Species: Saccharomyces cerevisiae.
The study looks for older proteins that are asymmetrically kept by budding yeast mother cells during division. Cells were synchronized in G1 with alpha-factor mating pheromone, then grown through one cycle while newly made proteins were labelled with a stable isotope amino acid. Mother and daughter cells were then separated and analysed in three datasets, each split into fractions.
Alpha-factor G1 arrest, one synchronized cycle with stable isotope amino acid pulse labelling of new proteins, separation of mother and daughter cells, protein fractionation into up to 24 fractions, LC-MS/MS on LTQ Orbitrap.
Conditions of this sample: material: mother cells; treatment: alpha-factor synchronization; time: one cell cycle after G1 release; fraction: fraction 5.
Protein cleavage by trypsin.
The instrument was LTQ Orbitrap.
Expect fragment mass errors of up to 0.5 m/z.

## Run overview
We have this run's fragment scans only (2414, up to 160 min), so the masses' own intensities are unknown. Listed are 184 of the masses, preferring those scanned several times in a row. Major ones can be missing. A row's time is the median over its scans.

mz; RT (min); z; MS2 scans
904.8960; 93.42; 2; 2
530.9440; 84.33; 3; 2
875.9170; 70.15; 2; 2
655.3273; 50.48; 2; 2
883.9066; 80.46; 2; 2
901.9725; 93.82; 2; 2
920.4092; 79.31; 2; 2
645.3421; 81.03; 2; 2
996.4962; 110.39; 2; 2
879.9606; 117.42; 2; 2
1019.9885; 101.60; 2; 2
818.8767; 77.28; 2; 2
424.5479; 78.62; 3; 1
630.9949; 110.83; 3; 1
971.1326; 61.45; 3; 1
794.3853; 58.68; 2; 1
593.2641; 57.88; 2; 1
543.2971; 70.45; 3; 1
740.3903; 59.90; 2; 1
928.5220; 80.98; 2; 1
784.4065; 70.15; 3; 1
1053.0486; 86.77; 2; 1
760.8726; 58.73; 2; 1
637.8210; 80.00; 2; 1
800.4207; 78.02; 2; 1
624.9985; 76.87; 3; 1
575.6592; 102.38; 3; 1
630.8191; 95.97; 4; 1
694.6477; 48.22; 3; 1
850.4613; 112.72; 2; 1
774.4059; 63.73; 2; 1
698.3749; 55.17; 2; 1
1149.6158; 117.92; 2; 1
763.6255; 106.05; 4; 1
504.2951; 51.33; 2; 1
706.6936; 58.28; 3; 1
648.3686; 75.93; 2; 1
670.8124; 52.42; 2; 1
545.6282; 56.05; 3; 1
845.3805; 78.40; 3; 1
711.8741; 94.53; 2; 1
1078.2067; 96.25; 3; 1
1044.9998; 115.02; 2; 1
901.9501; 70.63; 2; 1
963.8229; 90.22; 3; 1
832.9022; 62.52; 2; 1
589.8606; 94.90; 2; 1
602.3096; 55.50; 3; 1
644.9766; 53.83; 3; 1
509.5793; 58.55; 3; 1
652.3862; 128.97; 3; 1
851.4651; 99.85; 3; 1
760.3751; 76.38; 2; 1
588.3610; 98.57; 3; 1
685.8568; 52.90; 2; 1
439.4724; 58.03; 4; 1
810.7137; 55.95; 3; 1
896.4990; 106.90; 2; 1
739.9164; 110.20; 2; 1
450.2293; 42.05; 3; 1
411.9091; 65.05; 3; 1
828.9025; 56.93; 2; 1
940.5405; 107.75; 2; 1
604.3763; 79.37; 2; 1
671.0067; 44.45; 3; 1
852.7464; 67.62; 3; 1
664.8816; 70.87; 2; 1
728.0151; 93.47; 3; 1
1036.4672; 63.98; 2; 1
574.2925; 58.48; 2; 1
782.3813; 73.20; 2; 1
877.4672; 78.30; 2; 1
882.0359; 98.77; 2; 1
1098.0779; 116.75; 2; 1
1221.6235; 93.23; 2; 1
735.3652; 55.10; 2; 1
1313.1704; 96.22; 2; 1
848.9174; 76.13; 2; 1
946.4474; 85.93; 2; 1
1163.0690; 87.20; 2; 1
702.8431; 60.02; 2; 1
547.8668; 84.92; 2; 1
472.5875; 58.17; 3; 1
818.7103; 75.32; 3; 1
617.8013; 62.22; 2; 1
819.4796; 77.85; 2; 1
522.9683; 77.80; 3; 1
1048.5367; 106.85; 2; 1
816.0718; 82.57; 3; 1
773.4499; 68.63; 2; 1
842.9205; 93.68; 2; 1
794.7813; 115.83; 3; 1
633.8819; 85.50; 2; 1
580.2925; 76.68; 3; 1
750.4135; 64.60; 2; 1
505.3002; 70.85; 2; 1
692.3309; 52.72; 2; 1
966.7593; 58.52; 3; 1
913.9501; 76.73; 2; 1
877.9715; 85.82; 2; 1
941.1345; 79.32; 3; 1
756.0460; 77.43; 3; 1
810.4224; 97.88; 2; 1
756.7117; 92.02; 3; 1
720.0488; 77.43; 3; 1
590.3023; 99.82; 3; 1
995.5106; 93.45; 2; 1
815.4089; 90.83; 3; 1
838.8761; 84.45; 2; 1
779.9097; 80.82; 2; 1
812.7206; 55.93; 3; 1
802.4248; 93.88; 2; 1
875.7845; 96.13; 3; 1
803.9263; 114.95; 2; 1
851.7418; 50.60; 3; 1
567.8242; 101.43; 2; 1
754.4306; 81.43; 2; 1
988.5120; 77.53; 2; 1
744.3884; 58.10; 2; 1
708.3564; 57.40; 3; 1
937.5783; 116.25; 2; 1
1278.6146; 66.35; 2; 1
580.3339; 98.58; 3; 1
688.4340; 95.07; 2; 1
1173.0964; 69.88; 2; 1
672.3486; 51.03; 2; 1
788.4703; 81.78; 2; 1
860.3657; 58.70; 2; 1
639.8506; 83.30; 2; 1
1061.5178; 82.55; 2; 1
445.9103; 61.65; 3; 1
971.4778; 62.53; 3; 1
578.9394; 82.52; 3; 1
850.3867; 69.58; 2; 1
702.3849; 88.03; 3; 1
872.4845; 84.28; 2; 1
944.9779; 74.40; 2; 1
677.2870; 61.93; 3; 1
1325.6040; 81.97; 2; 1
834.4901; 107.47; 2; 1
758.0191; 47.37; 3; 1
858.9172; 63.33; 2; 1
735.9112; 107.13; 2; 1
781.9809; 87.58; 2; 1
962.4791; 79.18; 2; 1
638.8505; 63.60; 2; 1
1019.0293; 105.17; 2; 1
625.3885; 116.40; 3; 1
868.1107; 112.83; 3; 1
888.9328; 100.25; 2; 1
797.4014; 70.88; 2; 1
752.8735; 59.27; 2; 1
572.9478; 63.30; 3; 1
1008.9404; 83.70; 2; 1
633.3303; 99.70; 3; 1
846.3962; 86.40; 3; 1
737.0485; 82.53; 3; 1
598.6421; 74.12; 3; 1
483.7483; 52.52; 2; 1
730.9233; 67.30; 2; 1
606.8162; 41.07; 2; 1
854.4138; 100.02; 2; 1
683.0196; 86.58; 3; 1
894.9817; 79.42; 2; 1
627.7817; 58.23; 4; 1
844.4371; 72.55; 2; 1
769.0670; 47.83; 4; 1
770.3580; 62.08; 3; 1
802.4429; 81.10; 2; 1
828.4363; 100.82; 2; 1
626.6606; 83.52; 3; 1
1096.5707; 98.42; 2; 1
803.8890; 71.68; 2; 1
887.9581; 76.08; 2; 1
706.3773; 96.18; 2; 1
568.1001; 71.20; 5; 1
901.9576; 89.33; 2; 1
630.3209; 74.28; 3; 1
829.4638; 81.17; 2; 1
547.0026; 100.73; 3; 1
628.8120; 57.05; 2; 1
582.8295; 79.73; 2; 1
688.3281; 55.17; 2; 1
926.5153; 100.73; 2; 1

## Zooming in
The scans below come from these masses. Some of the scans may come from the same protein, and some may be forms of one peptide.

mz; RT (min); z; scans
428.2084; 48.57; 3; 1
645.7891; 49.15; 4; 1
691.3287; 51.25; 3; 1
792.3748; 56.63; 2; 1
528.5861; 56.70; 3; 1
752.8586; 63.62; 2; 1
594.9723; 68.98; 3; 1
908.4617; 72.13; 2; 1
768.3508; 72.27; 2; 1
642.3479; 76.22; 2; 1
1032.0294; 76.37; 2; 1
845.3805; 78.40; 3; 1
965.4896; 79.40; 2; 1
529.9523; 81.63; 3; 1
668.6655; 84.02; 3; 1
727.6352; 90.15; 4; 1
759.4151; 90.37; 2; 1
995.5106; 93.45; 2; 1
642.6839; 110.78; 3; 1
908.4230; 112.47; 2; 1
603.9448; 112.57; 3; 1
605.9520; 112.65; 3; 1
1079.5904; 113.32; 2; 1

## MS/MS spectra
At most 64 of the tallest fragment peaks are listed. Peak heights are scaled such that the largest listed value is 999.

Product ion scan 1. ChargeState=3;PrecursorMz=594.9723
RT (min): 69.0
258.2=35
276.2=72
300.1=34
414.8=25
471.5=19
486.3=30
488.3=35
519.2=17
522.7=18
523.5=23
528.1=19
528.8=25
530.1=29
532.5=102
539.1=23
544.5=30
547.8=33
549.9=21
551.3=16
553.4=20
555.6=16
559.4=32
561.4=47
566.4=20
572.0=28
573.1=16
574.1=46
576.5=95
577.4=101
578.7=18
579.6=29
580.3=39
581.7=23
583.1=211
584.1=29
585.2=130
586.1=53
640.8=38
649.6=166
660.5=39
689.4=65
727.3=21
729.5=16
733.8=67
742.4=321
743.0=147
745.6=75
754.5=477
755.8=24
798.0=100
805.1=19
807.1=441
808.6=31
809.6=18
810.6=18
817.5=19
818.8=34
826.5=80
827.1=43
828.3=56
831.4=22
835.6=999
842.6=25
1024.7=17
Top candidate: IGEWENIITAHKDEK 99%
Protein: U3 small nucleolar RNA-associated protein 21 (UTP21, Q06078)
Peak labels: y2-H2O at 258.2, y2 at 276.2, b3 at 300.1, y7^2+ at 414.8, b4 at 486.3, b9^2+ at 528.8, y13-H2O^3+ at 532.5, y10^2+ at 585.2, y11^2+ at 649.6, y6 at 727.3, y12^2+ at 742.4, b13^2+ at 754.5, y13-H2O^2+ at 798.0, y13^2+ at 807.1, y7 at 828.3, y14^2+ at 835.6, b7 at 842.6

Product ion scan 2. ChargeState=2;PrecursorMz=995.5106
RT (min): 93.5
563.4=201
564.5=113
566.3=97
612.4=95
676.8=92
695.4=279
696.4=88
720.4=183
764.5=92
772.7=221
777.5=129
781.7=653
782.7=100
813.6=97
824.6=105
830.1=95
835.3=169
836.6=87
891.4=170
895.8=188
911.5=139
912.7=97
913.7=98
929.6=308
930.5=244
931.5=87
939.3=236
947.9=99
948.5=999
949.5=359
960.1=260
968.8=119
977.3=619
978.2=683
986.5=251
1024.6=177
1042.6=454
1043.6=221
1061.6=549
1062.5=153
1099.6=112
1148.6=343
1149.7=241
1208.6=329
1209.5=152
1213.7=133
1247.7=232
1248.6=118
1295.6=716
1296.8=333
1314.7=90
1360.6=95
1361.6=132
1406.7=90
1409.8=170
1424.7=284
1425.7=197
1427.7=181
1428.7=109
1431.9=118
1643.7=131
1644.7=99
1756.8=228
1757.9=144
Top candidate: ISLDHESFLGNTLSEISK 99%
Protein: Dihydrofolate synthetase (FOL3, Q12676)
Peak labels: y5 at 563.4, b5 at 566.3, b6 at 695.4, b6 iso1 at 696.4, b7-H2O at 764.5, y7 at 777.5, y14^2+ at 781.7, y8 at 891.4, y16^2+ at 895.8, b8-H2O at 911.5, b8-H2O iso1 at 912.7, b8 at 929.6, y17^2+ at 939.3, y9 at 948.5, y9 iso1 at 949.5, p-H2O^2+ at 986.5, b9-H2O at 1024.6, b9 at 1042.6, b9 iso1 at 1043.6, y10 at 1061.6, y10 iso1 at 1062.5, b10 at 1099.6, y11 at 1208.6, y11 iso1 at 1209.5, b11 at 1213.7, y12 at 1295.6, y12 iso1 at 1296.8, b12 at 1314.7, y13-H2O at 1406.7, b13-H2O at 1409.8, y13 at 1424.7, y13 iso1 at 1425.7, b13 at 1427.7, b13 iso1 at 1428.7, b15 at 1643.7, b15 iso1 at 1644.7, b16 at 1756.8, b16 iso1 at 1757.9

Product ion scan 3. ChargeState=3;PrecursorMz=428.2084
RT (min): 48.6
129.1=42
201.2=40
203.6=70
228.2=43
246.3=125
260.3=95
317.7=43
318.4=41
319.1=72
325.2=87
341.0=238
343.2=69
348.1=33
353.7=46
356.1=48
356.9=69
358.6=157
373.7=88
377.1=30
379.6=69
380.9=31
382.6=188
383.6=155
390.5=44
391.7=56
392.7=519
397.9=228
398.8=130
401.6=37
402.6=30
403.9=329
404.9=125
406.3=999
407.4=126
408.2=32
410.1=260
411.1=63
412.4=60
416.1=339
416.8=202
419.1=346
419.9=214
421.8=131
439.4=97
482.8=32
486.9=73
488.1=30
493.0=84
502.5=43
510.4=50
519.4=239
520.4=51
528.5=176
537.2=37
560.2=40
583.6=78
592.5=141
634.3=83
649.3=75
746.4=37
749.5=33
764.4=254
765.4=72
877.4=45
Top candidate: VKYEEDIC[Carbamidomethyl]AR 99%
Protein: Proteasome activator BLM10 (BLM10, P43583)
Peak labels: y2 at 246.3, y4^2+ at 260.3, y5^2+ at 317.7, b5^2+ at 325.2, y6^2+ or b6^2+ at 382.6, y3 at 406.3, y3 iso1 at 407.4, b7^2+ at 439.4, y4 or b8^2+ at 519.4, y8^2+ at 528.5, y9^2+ at 592.5, y5 at 634.3, b5 at 649.3, b6 at 764.4, b6 iso1 at 765.4, b7 at 877.4

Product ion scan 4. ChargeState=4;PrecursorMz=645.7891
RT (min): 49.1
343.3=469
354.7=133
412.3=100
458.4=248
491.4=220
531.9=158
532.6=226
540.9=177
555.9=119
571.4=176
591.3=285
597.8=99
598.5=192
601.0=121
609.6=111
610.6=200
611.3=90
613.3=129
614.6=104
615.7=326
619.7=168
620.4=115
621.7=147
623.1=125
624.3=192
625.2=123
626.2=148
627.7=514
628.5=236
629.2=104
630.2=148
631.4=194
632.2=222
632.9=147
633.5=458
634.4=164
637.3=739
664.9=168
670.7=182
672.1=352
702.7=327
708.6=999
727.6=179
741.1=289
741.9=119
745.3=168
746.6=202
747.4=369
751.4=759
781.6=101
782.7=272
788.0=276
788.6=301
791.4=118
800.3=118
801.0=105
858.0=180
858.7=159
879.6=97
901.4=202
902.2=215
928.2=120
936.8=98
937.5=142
Top candidate: SNQKPSHSDEQFDQEDHIDAPR 99%
Protein: Target of rapamycin complex 1 subunit TCO89 (TCO89, Q08921)
Peak labels: y3 at 343.3, y4 or b4 at 458.4, b9^2+ or y12^3+ at 491.4, b10^2+ at 555.9, y5 at 571.4, y11^2+ at 672.1, y14^2+ at 858.0, b15^2+ at 879.6

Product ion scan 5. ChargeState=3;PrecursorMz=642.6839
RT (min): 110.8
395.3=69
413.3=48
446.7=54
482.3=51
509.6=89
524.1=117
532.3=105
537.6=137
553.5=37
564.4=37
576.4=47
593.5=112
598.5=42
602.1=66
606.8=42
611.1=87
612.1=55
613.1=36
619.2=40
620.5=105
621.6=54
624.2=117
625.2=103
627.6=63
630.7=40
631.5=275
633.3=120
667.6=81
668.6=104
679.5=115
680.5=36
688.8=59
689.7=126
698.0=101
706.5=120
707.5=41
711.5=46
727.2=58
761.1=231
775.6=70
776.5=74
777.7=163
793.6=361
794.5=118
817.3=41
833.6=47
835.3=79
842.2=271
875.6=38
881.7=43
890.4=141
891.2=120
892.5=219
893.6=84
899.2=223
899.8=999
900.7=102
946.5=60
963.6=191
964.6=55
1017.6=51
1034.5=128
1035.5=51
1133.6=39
Top candidate: K[Label:13C(6)]DETLIEQAVNFLEHK[Label:13C(6)] 99%
Protein: tRNA endonuclease VMS1 (VMS1, Q04311)
Peak labels: y4 at 532.3, b5-NH3 at 576.4, b5 at 593.5, y10^2+ at 611.1, y11^2+ at 667.6, y5 at 679.5, y5 iso1 at 680.5, b12^2+ at 698.0, b6 at 706.5, b6 iso1 at 707.5, y6-NH3 at 776.5, y6 at 793.6, y6 iso1 at 794.5, y7-NH3 at 875.6, y7 at 892.5, y7 iso1 at 893.6, y8 or b8 at 963.6, b9 at 1034.5, b9 iso1 at 1035.5, b10 at 1133.6

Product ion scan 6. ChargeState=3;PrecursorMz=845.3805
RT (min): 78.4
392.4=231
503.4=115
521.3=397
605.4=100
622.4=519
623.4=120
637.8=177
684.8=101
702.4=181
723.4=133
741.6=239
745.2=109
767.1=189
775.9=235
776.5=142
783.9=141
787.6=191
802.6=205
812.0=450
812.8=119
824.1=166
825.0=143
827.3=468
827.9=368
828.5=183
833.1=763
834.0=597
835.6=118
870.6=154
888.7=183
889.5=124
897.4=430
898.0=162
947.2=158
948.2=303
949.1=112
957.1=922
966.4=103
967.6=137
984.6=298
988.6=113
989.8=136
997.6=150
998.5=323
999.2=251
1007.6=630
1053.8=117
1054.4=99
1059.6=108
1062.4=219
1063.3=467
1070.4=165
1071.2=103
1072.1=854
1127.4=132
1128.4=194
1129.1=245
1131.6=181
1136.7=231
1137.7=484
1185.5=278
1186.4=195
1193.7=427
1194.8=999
Top candidate: MINSHPNYSTEEFNELTEMNK[Label:13C(6)] 90%
Protein: Spindle assembly checkpoint component MAD1 (MAD1, P40957)
Peak labels: b11^2+ at 637.8, b12^2+ at 702.4, y6-H2O at 723.4, y6 at 741.6, b13-H2O^2+ at 767.1, b13^2+ at 775.9, b14-H2O^2+ at 824.1, b14^2+ at 833.1, y7 at 870.6, b15-H2O^2+ at 888.7, b15^2+ at 897.4, y8-NH3 or y16-H2O^2+ at 967.6, y8 at 984.6, y9 at 1131.6

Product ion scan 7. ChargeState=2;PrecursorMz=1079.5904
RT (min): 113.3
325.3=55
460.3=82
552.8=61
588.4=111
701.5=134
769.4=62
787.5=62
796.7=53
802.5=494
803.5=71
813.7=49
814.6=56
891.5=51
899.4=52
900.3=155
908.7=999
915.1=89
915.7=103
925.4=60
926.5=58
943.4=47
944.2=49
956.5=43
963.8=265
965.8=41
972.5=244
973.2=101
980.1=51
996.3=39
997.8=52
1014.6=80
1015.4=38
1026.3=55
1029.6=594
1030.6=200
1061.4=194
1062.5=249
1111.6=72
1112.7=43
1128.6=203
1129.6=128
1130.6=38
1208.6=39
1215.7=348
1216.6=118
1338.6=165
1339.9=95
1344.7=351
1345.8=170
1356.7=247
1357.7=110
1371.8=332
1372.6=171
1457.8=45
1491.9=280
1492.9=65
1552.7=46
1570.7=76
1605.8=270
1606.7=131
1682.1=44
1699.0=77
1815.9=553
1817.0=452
Top candidate: LTQPINFESVNITLQEALK 99%
Protein: Ubiquitin carboxyl-terminal hydrolase 15 (UBP15, P50101)
Peak labels: b3-H2O at 325.3, y4 at 460.3, y5 at 588.4, y6 at 701.5, y7 at 802.5, b7 at 814.6, y16-H2O^2+ at 899.4, y16^2+ at 908.7, y8 at 915.7, b8-H2O at 925.4, b8 at 943.4, y17^2+ at 972.5, y9 at 1029.6, y10 at 1128.6, y11 at 1215.7, y11 iso1 at 1216.6, b12-H2O at 1338.6, b12-NH3 at 1339.9, y12 at 1344.7, y12 iso1 at 1345.8, b12 at 1356.7, b12 iso1 at 1357.7, b13 at 1457.8, y13 at 1491.9, y13 iso1 at 1492.9, b14-H2O at 1552.7, b14 at 1570.7, y14 at 1605.8, y14 iso1 at 1606.7, b15-NH3 at 1682.1, b15 at 1699.0, y16 at 1815.9, y16 iso1 at 1817.0

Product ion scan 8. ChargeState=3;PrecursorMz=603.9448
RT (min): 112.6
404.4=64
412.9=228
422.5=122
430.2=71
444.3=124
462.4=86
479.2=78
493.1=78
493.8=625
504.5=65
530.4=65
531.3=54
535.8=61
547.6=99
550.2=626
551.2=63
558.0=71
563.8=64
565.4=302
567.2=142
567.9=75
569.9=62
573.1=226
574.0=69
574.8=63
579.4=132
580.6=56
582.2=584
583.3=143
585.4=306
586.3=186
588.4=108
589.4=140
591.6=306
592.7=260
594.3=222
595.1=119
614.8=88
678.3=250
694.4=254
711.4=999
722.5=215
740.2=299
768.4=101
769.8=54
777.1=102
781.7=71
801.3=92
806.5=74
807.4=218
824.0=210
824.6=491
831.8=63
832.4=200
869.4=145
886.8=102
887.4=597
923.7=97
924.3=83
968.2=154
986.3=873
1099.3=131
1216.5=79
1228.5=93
Top candidate: C[Carbamidomethyl]STVYEFVLEC[Carbamidomethyl]FQK 99%
Protein: Long-chain-fatty-acid--CoA ligase 1 (FAA1, P30624)
Peak labels: y6^2+ at 412.9, b4-H2O at 430.2, b7^2+ at 444.3, y7^2+ at 462.4, b8^2+ at 493.8, y8^2+ at 535.8, b9^2+ at 550.2, y4 at 582.2, y4 iso1 at 583.3, b10^2+ at 614.8, y5 at 711.4, b6 at 740.2, b12^2+ at 768.4, y12^2+ at 781.7, y6-H2O at 806.5, y6-NH3 at 807.4, b13^2+ at 832.4, b7 at 887.4, b8 at 986.3, b9 at 1099.3, b10 at 1228.5

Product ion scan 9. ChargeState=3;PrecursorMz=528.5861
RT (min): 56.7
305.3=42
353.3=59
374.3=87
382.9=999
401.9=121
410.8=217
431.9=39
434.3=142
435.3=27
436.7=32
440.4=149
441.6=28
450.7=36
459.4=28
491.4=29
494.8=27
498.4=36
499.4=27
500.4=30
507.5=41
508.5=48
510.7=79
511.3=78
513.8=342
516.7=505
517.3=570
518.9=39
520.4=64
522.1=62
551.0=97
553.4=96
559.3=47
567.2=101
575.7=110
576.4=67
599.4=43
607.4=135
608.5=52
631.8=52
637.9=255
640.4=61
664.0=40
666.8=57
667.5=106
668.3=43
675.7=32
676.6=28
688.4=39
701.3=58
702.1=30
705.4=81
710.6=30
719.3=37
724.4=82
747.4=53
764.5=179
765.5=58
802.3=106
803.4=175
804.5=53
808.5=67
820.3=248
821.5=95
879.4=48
Top candidate: QHFYEDPNLEASK[Label:13C(6)] 99%
Protein: Midasin (MDN1, Q12019)
Peak labels: y7^2+ at 382.9, b6-H2O^2+ at 401.9, b6^2+ at 410.8, y4 or y8^2+ at 440.4, b8^2+ at 516.7, y5 at 553.4, b4-NH3 at 559.3, y6 at 667.5, b5-NH3 at 688.4, b5 at 705.4, y7 at 764.5, y7 iso1 at 765.5, b6-NH3 at 803.4, b6-NH3 iso1 at 804.5, b6 at 820.3, b6 iso1 at 821.5

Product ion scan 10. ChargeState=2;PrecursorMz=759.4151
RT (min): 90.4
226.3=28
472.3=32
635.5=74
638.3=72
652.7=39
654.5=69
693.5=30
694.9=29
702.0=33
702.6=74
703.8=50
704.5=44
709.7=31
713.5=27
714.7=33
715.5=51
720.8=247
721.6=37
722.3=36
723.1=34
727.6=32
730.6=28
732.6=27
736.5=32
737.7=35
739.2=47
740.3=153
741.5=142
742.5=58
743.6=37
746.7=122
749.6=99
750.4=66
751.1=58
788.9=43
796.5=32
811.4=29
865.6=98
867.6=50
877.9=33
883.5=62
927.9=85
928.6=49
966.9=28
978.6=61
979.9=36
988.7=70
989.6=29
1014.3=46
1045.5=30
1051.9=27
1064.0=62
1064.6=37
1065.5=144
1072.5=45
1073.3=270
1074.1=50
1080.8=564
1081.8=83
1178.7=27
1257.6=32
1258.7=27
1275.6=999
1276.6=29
Top candidate: NKPLSIDDFDLLK 99%
Protein: Serine/threonine-protein kinase YPK1 (YPK1, P12688) (or a close relative)
Peak labels: b2-NH3 at 226.3, y7 or b8-H2O at 865.6, b8 at 883.5, y8 at 978.6, y9 at 1065.5, y10 at 1178.7, y11 at 1275.6, y11 iso1 at 1276.6

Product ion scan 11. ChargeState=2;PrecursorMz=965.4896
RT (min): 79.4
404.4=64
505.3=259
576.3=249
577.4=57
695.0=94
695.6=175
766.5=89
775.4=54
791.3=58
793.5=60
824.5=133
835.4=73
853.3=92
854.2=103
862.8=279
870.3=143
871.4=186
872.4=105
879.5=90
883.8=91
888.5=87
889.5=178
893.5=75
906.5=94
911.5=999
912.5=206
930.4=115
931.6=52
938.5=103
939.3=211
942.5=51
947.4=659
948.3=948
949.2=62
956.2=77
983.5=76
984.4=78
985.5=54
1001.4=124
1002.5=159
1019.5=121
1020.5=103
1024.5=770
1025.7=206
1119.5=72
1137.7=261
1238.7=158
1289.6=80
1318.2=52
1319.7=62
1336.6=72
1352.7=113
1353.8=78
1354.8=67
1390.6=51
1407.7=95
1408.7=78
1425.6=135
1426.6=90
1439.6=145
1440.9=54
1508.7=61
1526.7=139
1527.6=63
Top candidate: TSTNSSNTIISELATQEK[Label:13C(6)] 99%
Protein: Leucine-rich repeat-containing protein SOG2 (SOG2, Q08817)
Peak labels: b4 at 404.4, y6 at 695.6, b8-H2O at 775.4, b8 at 793.5, y7 at 824.5, y16^2+ at 871.4, b9-H2O at 888.5, b9-NH3 at 889.5, y8-H2O at 893.5, b9 at 906.5, y8 at 911.5, y8 iso1 at 912.5, b10-H2O at 1001.4, b10-NH3 at 1002.5, b10 at 1019.5, y9 at 1024.5, y9 iso1 at 1025.7, y10-H2O at 1119.5, y10 at 1137.7, y11 at 1238.7, y12 at 1352.7, y12 iso1 at 1353.8, y13 at 1439.6, y14-H2O at 1508.7, y14 at 1526.7, y14 iso1 at 1527.6

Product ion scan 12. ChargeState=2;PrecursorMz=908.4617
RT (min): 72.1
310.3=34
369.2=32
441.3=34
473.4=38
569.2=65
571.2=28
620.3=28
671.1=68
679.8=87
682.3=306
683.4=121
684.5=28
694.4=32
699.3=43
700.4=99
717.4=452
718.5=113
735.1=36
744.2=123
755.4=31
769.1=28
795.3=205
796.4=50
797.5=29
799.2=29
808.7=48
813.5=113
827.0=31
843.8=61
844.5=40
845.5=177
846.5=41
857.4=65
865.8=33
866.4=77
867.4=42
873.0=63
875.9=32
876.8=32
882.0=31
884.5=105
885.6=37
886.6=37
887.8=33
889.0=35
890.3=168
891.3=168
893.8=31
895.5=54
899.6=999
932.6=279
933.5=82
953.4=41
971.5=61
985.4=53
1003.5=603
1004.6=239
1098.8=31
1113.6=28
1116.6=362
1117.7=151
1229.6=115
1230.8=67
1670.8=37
Top candidate: EAEEQLIASKPFYYK 99%
Protein: S-adenosylmethionine permease SAM3 (SAM3, Q08986)
Peak labels: y2 at 310.3, b4-H2O at 441.3, y3 at 473.4, b5-H2O at 569.2, y4 at 620.3, y11^2+ at 679.8, b6-H2O at 682.3, b6 at 700.4, y5 at 717.4, y5 iso1 at 718.5, y12^2+ at 744.2, b7-H2O at 795.3, y13^2+ at 808.7, b7 at 813.5, y6 at 845.5, y6 iso1 at 846.5, b8-H2O at 866.4, b8 at 884.5, b8 iso1 at 885.6, p-H2O^2+ at 899.6, y7 at 932.6, y7 iso1 at 933.5, b9-H2O at 953.4, b9 at 971.5, y8 at 1003.5, y8 iso1 at 1004.6, y9-H2O at 1098.8, y9 at 1116.6, y9 iso1 at 1117.7, y10 at 1229.6, y10 iso1 at 1230.8

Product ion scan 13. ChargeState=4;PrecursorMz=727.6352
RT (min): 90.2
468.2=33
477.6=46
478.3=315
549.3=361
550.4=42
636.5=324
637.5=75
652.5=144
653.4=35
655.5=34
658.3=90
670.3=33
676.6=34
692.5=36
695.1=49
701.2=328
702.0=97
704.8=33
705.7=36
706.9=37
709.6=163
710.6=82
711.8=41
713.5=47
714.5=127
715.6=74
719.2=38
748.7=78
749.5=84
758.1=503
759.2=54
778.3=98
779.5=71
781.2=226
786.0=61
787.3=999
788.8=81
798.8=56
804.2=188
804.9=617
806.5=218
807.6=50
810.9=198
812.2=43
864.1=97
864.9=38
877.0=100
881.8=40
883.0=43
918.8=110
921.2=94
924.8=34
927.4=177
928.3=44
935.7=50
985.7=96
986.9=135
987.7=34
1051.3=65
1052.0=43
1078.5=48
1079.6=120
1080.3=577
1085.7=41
Top candidate: SDDTPAK[Label:13C(6)]PSSSGMK[Label:13C(6)]PFLTLEGISAPLDK[Label:13C(6)] 90%
Protein: 3-isopropylmalate dehydratase (LEU1, P07264)
Peak labels: y4 at 478.3, y5 at 549.3, y5 iso1 at 550.4, y6 at 636.5, y6 iso1 at 637.5, b14^2+ at 701.2, y7 at 749.5, b22^3+ at 758.1, b23^3+ at 787.3, y8 at 806.5, y8 iso1 at 807.6, b24^3+ at 810.9, y9 at 935.7, b19^2+ at 986.9, b11 at 1079.6, b21^2+ at 1080.3

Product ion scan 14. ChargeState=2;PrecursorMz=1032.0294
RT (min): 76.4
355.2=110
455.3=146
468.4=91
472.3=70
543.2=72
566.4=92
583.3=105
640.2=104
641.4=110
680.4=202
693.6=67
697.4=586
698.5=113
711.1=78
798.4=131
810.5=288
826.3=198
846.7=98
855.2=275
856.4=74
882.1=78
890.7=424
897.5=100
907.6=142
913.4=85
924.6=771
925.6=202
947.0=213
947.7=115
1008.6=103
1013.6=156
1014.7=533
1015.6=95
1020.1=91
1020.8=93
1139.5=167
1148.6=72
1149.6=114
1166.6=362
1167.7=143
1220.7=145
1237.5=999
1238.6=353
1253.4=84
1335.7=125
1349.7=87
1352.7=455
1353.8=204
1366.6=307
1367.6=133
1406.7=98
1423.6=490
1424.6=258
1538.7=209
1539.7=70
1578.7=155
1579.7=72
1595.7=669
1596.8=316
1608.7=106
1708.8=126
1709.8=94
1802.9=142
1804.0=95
Top candidate: AVIALGDADAELNINQGHNK 99%
Protein: Transcriptional regulatory protein UME1 (UME1, Q03010)
Peak labels: b4 at 355.2, y4 at 455.3, b5 at 468.4, y5-NH3 at 566.4, y5 at 583.3, b7 at 640.2, y6-NH3 at 680.4, b8-H2O at 693.6, y6 at 697.4, y6 iso1 at 698.5, a9 or y15^2+ at 798.4, y7 at 810.5, b9 at 826.3, y16^2+ at 855.2, y17^2+ at 890.7, b10 at 897.5, y8 at 924.6, y8 iso1 at 925.6, y18^2+ at 947.0, b11-H2O at 1008.6, b12 at 1139.5, y10-H2O at 1148.6, y10-NH3 at 1149.6, y10 at 1166.6, y10 iso1 at 1167.7, y11 at 1237.5, y11 iso1 at 1238.6, b13 at 1253.4, y12-NH3 at 1335.7, b14-NH3 at 1349.7, y12 at 1352.7, y12 iso1 at 1353.8, b14 at 1366.6, b14 iso1 at 1367.6, y13-NH3 at 1406.7, y13 at 1423.6, y13 iso1 at 1424.6, y14 at 1538.7, y14 iso1 at 1539.7, y15-NH3 at 1578.7, y15-NH3 iso1 at 1579.7, y15 at 1595.7, y15 iso1 at 1596.8, b16 at 1608.7, y16 at 1708.8, y16 iso1 at 1709.8, b18 at 1802.9, b18 iso1 at 1804.0

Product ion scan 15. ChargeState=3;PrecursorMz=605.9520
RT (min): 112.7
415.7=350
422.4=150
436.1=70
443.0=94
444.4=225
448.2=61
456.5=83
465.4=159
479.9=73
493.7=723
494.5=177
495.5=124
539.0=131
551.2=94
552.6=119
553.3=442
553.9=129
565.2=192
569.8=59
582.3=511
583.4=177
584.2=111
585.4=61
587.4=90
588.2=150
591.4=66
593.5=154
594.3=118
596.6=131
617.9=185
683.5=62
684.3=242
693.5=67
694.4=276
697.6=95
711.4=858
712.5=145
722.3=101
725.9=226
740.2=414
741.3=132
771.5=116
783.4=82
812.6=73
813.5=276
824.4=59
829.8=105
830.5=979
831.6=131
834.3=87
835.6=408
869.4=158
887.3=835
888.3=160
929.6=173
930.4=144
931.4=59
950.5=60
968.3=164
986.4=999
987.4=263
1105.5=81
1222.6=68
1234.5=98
Relative to scan 8, this peptide measures about 6.02 Da heavier. Shared peaks include that scan's b6, b7, b7^2+, b8 and b8^2+. Shifted by that mass, divided by the ion's charge: that scan's y4 to 588.2, y6^2+ to 415.7, y7^2+ to 465.4, y8^2+ to 539.0.
Top candidate: C[Carbamidomethyl]STVYEFVLEC[Carbamidomethyl]FQK[Label:13C(6)] 85%
Protein: Long-chain-fatty-acid--CoA ligase 1 (FAA1, P30624)
Peak labels: y6^2+ at 415.7, b7^2+ at 444.4, b4 at 448.2, y7^2+ at 465.4, b8^2+ at 493.7, y8^2+ at 539.0, y4 at 588.2, b6-H2O at 722.3, b6 at 740.2, b6 iso1 at 741.3, y6 at 830.5, y6 iso1 at 831.6, b7 at 887.3, b7 iso1 at 888.3, b8-H2O at 968.3, b8 at 986.4, b8 iso1 at 987.4

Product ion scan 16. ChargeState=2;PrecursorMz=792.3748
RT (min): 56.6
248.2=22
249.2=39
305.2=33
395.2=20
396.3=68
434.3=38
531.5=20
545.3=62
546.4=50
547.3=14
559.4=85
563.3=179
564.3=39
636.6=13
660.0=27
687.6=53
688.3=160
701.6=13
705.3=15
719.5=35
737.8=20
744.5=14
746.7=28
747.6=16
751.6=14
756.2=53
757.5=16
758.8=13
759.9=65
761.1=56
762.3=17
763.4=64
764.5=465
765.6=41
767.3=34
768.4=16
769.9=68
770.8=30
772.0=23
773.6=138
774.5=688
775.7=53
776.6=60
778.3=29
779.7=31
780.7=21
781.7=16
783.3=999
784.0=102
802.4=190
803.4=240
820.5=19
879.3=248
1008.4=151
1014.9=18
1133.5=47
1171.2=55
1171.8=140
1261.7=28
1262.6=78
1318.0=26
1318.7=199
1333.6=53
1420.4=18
Top candidate: QHFYEDPNLEASK[Label:13C(6)] 90%
Protein: Midasin (MDN1, Q12019)
Peak labels: b2-H2O at 248.2, b2-NH3 at 249.2, b3-H2O at 395.2, b3-NH3 at 396.3, b4-NH3 at 559.4, y11^2+ at 660.0, b5-NH3 at 688.3, b5 at 705.3, y7 at 764.5, y7 iso1 at 765.6, p-H2O^2+ at 783.3, b6-H2O at 802.4, b6-NH3 at 803.4, y8 at 879.3, y9 at 1008.4, y10 at 1171.8, y11 at 1318.7

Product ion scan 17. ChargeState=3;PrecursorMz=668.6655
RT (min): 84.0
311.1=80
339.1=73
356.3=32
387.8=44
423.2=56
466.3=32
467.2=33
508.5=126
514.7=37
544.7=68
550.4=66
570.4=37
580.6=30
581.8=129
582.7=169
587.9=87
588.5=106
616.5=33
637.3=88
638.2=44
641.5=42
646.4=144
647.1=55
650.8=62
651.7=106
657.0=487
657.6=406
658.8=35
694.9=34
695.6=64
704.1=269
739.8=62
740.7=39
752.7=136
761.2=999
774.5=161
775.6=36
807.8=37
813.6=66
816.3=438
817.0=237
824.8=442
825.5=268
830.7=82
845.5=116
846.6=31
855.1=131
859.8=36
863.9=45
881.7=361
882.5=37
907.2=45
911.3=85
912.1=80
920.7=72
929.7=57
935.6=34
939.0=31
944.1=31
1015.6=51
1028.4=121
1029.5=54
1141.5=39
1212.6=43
Top candidate: QNIQNDEFGLAHEFTIK 99%
Protein: Elongator complex protein 2 (ELP2, P42935)
Peak labels: b3 at 356.3, b4-H2O at 466.3, y4 or y9^2+ at 508.5, y10^2+ at 581.8, y5 at 637.3, y5 iso1 at 638.2, y11^2+ at 646.4, y12^2+ at 704.1, y13^2+ at 761.2, y6 at 774.5, y6 iso1 at 775.6, y14^2+ at 824.8, y7 at 845.5, y7 iso1 at 846.6, y15^2+ at 881.7, y9 at 1015.6, b11-H2O at 1212.6

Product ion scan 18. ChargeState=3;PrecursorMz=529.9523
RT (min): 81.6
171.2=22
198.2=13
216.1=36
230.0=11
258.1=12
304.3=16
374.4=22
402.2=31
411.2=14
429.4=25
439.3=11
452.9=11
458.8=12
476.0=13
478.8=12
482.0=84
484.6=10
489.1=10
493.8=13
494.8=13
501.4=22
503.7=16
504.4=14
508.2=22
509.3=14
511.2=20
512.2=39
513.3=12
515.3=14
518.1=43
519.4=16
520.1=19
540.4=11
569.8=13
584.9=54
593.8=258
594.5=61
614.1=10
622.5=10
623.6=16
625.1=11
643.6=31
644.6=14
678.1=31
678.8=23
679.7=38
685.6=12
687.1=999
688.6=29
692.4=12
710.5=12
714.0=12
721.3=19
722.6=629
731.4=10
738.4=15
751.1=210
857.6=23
Top candidate: SGAWETVLDLDNK[Label:13C(6)]K[Label:13C(6)] 90%
Protein: tRNA (guanosine(18)-2'-O)-methyltransferase (TRM3, Q07527)
Peak labels: b3 at 216.1, b4 at 402.2, y7^2+ at 429.4, y12^3+ at 482.0, y10-H2O^2+ at 584.9, y10^2+ at 593.8, y11^2+ at 687.1, y12^2+ at 722.6, y13^2+ at 751.1, y7 at 857.6

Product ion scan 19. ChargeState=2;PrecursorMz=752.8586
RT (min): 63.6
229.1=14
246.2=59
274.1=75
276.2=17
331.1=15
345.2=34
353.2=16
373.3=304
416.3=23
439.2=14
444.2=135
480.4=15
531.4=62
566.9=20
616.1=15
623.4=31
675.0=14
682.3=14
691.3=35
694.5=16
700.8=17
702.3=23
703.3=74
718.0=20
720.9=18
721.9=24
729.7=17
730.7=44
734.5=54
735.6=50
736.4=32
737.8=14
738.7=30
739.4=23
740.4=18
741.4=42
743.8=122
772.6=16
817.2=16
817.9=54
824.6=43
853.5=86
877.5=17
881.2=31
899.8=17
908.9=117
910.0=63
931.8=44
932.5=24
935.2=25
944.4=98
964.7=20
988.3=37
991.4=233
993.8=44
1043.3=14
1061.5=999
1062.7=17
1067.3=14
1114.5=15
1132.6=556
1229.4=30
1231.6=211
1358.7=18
Top candidate: C[Carbamidomethyl]LVAPSEGPNGFEK 99%
Protein: Proteasome chaperone 1 (PBA1, Q05778)
Peak labels: a2 at 246.2, b2 at 274.1, a3 at 345.2, b3 at 373.3, a4 at 416.3, b4 at 444.2, y10^2+ at 531.4, y6 at 691.3, p-H2O^2+ at 743.8, y10 at 1061.5, y11 at 1132.6, y12 at 1231.6

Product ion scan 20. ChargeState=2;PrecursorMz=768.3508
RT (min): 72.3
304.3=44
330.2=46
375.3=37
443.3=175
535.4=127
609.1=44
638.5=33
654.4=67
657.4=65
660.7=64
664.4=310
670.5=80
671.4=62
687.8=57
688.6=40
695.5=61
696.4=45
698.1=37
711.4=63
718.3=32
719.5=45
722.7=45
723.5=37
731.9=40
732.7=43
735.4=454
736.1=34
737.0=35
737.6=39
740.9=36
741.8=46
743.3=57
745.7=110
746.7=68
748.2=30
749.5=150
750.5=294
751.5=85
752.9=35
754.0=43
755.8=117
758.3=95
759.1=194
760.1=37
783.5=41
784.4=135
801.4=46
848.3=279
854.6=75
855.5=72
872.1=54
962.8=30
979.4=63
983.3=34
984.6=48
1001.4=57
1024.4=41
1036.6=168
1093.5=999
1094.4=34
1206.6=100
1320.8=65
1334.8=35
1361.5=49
Top candidate: NTNIGGMIAEC[Carbamidomethyl]AER 99%
Protein: tRNA-dihydrouridine(20) synthase [NAD(P)+] (SMM1, P53720)
Peak labels: y2 at 304.3, b3 at 330.2, y3 at 375.3, b4 at 443.3, y4 at 535.4, y5 at 664.4, b7-H2O at 670.5, y13^2+ at 711.4, y6-NH3 at 718.3, y6 at 735.4, b8-H2O at 783.5, b8-NH3 at 784.4, b8 at 801.4, y7 at 848.3, b9-H2O at 854.6, b10-NH3 at 984.6, b10 at 1001.4, y9 at 1036.6, y10 at 1093.5, y10 iso1 at 1094.4, y11 at 1206.6, y12 at 1320.8, b13 at 1361.5

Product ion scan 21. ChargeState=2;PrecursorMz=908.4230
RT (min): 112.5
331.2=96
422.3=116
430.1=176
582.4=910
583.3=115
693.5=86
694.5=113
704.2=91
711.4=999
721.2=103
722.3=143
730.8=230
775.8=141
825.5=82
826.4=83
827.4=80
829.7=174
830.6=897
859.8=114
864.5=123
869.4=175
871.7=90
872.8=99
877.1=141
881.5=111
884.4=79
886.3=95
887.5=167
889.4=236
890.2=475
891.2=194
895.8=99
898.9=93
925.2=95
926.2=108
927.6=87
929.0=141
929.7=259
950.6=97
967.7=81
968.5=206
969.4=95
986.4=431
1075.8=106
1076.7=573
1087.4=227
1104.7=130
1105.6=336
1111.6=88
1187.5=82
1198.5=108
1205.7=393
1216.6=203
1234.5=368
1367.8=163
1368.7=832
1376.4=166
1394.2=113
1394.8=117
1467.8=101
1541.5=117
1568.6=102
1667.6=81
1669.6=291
Same neutral mass as scan 15, in a different charge state and at about the same time. The peaks in common include that scan's b7, b8 and y6.
Top candidate: C[Carbamidomethyl]STVYEFVLEC[Carbamidomethyl]FQK[Label:13C(6)] 99%
Protein: Long-chain-fatty-acid--CoA ligase 1 (FAA1, P30624)
Peak labels: b3-H2O at 331.2, b6-H2O at 722.3, y6 at 830.6, b7-H2O at 869.4, b7 at 887.5, y7 at 929.7, b8-H2O at 968.5, b8-H2O iso1 at 969.4, b8 at 986.4, y8 at 1076.7, y9 at 1205.7, y10 at 1368.7, y11 at 1467.8, y12 at 1568.6

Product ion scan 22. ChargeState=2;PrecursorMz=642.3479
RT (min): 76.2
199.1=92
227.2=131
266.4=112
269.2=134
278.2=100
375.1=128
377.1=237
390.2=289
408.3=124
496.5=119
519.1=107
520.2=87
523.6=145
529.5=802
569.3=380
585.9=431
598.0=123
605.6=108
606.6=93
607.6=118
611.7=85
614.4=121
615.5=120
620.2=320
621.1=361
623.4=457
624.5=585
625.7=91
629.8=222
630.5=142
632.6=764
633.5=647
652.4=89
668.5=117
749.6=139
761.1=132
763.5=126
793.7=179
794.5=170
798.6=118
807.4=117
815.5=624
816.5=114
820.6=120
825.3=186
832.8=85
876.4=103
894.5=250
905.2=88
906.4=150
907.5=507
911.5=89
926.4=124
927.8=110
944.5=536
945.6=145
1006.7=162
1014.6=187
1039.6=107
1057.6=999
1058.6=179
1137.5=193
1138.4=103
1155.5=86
Top candidate: ILLEYFDKDK 99%
Protein: AP-3 complex subunit mu (APM3, P38153)
Peak labels: b2 at 227.2, y3 at 390.2, y6^2+ at 408.3, y8^2+ at 529.5, b9^2+ at 569.3, y9^2+ at 585.9, b5-H2O at 614.4, y5 at 652.4, y6 at 815.5, y6 iso1 at 816.5, b7 at 894.5, y7 at 944.5, y7 iso1 at 945.6, y8 at 1057.6, y8 iso1 at 1058.6, b9 at 1137.5, b9 iso1 at 1138.4

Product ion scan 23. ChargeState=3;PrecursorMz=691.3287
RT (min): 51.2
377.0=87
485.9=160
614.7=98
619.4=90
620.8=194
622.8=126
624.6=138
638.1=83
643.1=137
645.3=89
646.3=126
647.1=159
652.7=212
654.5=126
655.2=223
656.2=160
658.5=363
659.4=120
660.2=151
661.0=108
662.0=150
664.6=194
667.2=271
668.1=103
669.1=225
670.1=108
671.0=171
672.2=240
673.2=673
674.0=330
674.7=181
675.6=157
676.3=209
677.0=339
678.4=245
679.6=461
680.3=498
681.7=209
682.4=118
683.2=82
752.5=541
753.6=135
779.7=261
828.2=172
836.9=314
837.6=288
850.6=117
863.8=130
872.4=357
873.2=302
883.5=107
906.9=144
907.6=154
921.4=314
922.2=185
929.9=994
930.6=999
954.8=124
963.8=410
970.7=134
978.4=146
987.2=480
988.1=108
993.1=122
Top candidate: VNDADNTKEDSMGANHILK 99%
Protein: Serine/threonine-protein kinase SKY1 (SKY1, Q03656)
Peak labels: y5 at 624.6, y18^3+ at 658.5, y6-NH3 at 678.4, y7 at 752.5, y7 iso1 at 753.6, y14^2+ at 779.7, y15^2+ at 836.9, b16^2+ at 850.6, y16^2+ at 872.4, y8 at 883.5, b17^2+ at 906.9, y17^2+ at 929.9, b18^2+ at 963.8, y18^2+ at 987.2

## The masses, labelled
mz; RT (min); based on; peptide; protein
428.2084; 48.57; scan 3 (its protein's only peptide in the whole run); VKYEEDIC[Carbamidomethyl]AR; BLM10 (rests on one peptide)
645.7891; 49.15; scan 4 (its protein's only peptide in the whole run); SNQKPSHSDEQFDQEDHIDAPR; TCO89 (rests on one peptide)
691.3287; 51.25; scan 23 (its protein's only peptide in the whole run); VNDADNTKEDSMGANHILK; SKY1 (rests on one peptide)
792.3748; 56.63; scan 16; QHFYEDPNLEASK[Label:13C(6)]; MDN1
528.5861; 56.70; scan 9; QHFYEDPNLEASK[Label:13C(6)]; MDN1
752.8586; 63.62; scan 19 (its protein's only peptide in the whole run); C[Carbamidomethyl]LVAPSEGPNGFEK; PBA1 (rests on one peptide)
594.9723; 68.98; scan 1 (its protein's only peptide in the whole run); IGEWENIITAHKDEK; UTP21 (rests on one peptide)
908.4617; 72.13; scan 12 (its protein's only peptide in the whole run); EAEEQLIASKPFYYK; SAM3 (rests on one peptide)
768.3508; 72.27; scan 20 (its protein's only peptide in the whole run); NTNIGGMIAEC[Carbamidomethyl]AER; SMM1 (rests on one peptide)
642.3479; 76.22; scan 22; ILLEYFDKDK; APM3
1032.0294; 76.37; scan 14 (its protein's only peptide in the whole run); AVIALGDADAELNINQGHNK; UME1 (rests on one peptide)
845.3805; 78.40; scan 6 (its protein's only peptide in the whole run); MINSHPNYSTEEFNELTEMNK[Label:13C(6)]; MAD1 (rests on one peptide)
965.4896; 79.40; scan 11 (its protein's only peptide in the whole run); TSTNSSNTIISELATQEK[Label:13C(6)]; SOG2 (rests on one peptide)
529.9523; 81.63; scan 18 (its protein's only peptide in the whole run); SGAWETVLDLDNK[Label:13C(6)]K[Label:13C(6)]; TRM3 (rests on one peptide)
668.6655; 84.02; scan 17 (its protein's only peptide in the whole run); QNIQNDEFGLAHEFTIK; ELP2 (rests on one peptide)
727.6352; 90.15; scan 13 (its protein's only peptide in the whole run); SDDTPAK[Label:13C(6)]PSSSGMK[Label:13C(6)]PFLTLEGISAPLDK[Label:13C(6)]; LEU1 (rests on one peptide)
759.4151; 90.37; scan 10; NKPLSIDDFDLLK; YPK1 (or a close relative)
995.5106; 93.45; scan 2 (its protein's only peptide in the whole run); ISLDHESFLGNTLSEISK; FOL3 (rests on one peptide)
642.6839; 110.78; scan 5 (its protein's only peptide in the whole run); K[Label:13C(6)]DETLIEQAVNFLEHK[Label:13C(6)]; VMS1 (rests on one peptide)
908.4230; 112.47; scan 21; C[Carbamidomethyl]STVYEFVLEC[Carbamidomethyl]FQK[Label:13C(6)]; FAA1
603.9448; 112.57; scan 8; C[Carbamidomethyl]STVYEFVLEC[Carbamidomethyl]FQK; FAA1
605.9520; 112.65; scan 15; C[Carbamidomethyl]STVYEFVLEC[Carbamidomethyl]FQK[Label:13C(6)]; FAA1
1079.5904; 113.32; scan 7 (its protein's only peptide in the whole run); LTQPINFESVNITLQEALK; UBP15 (rests on one peptide)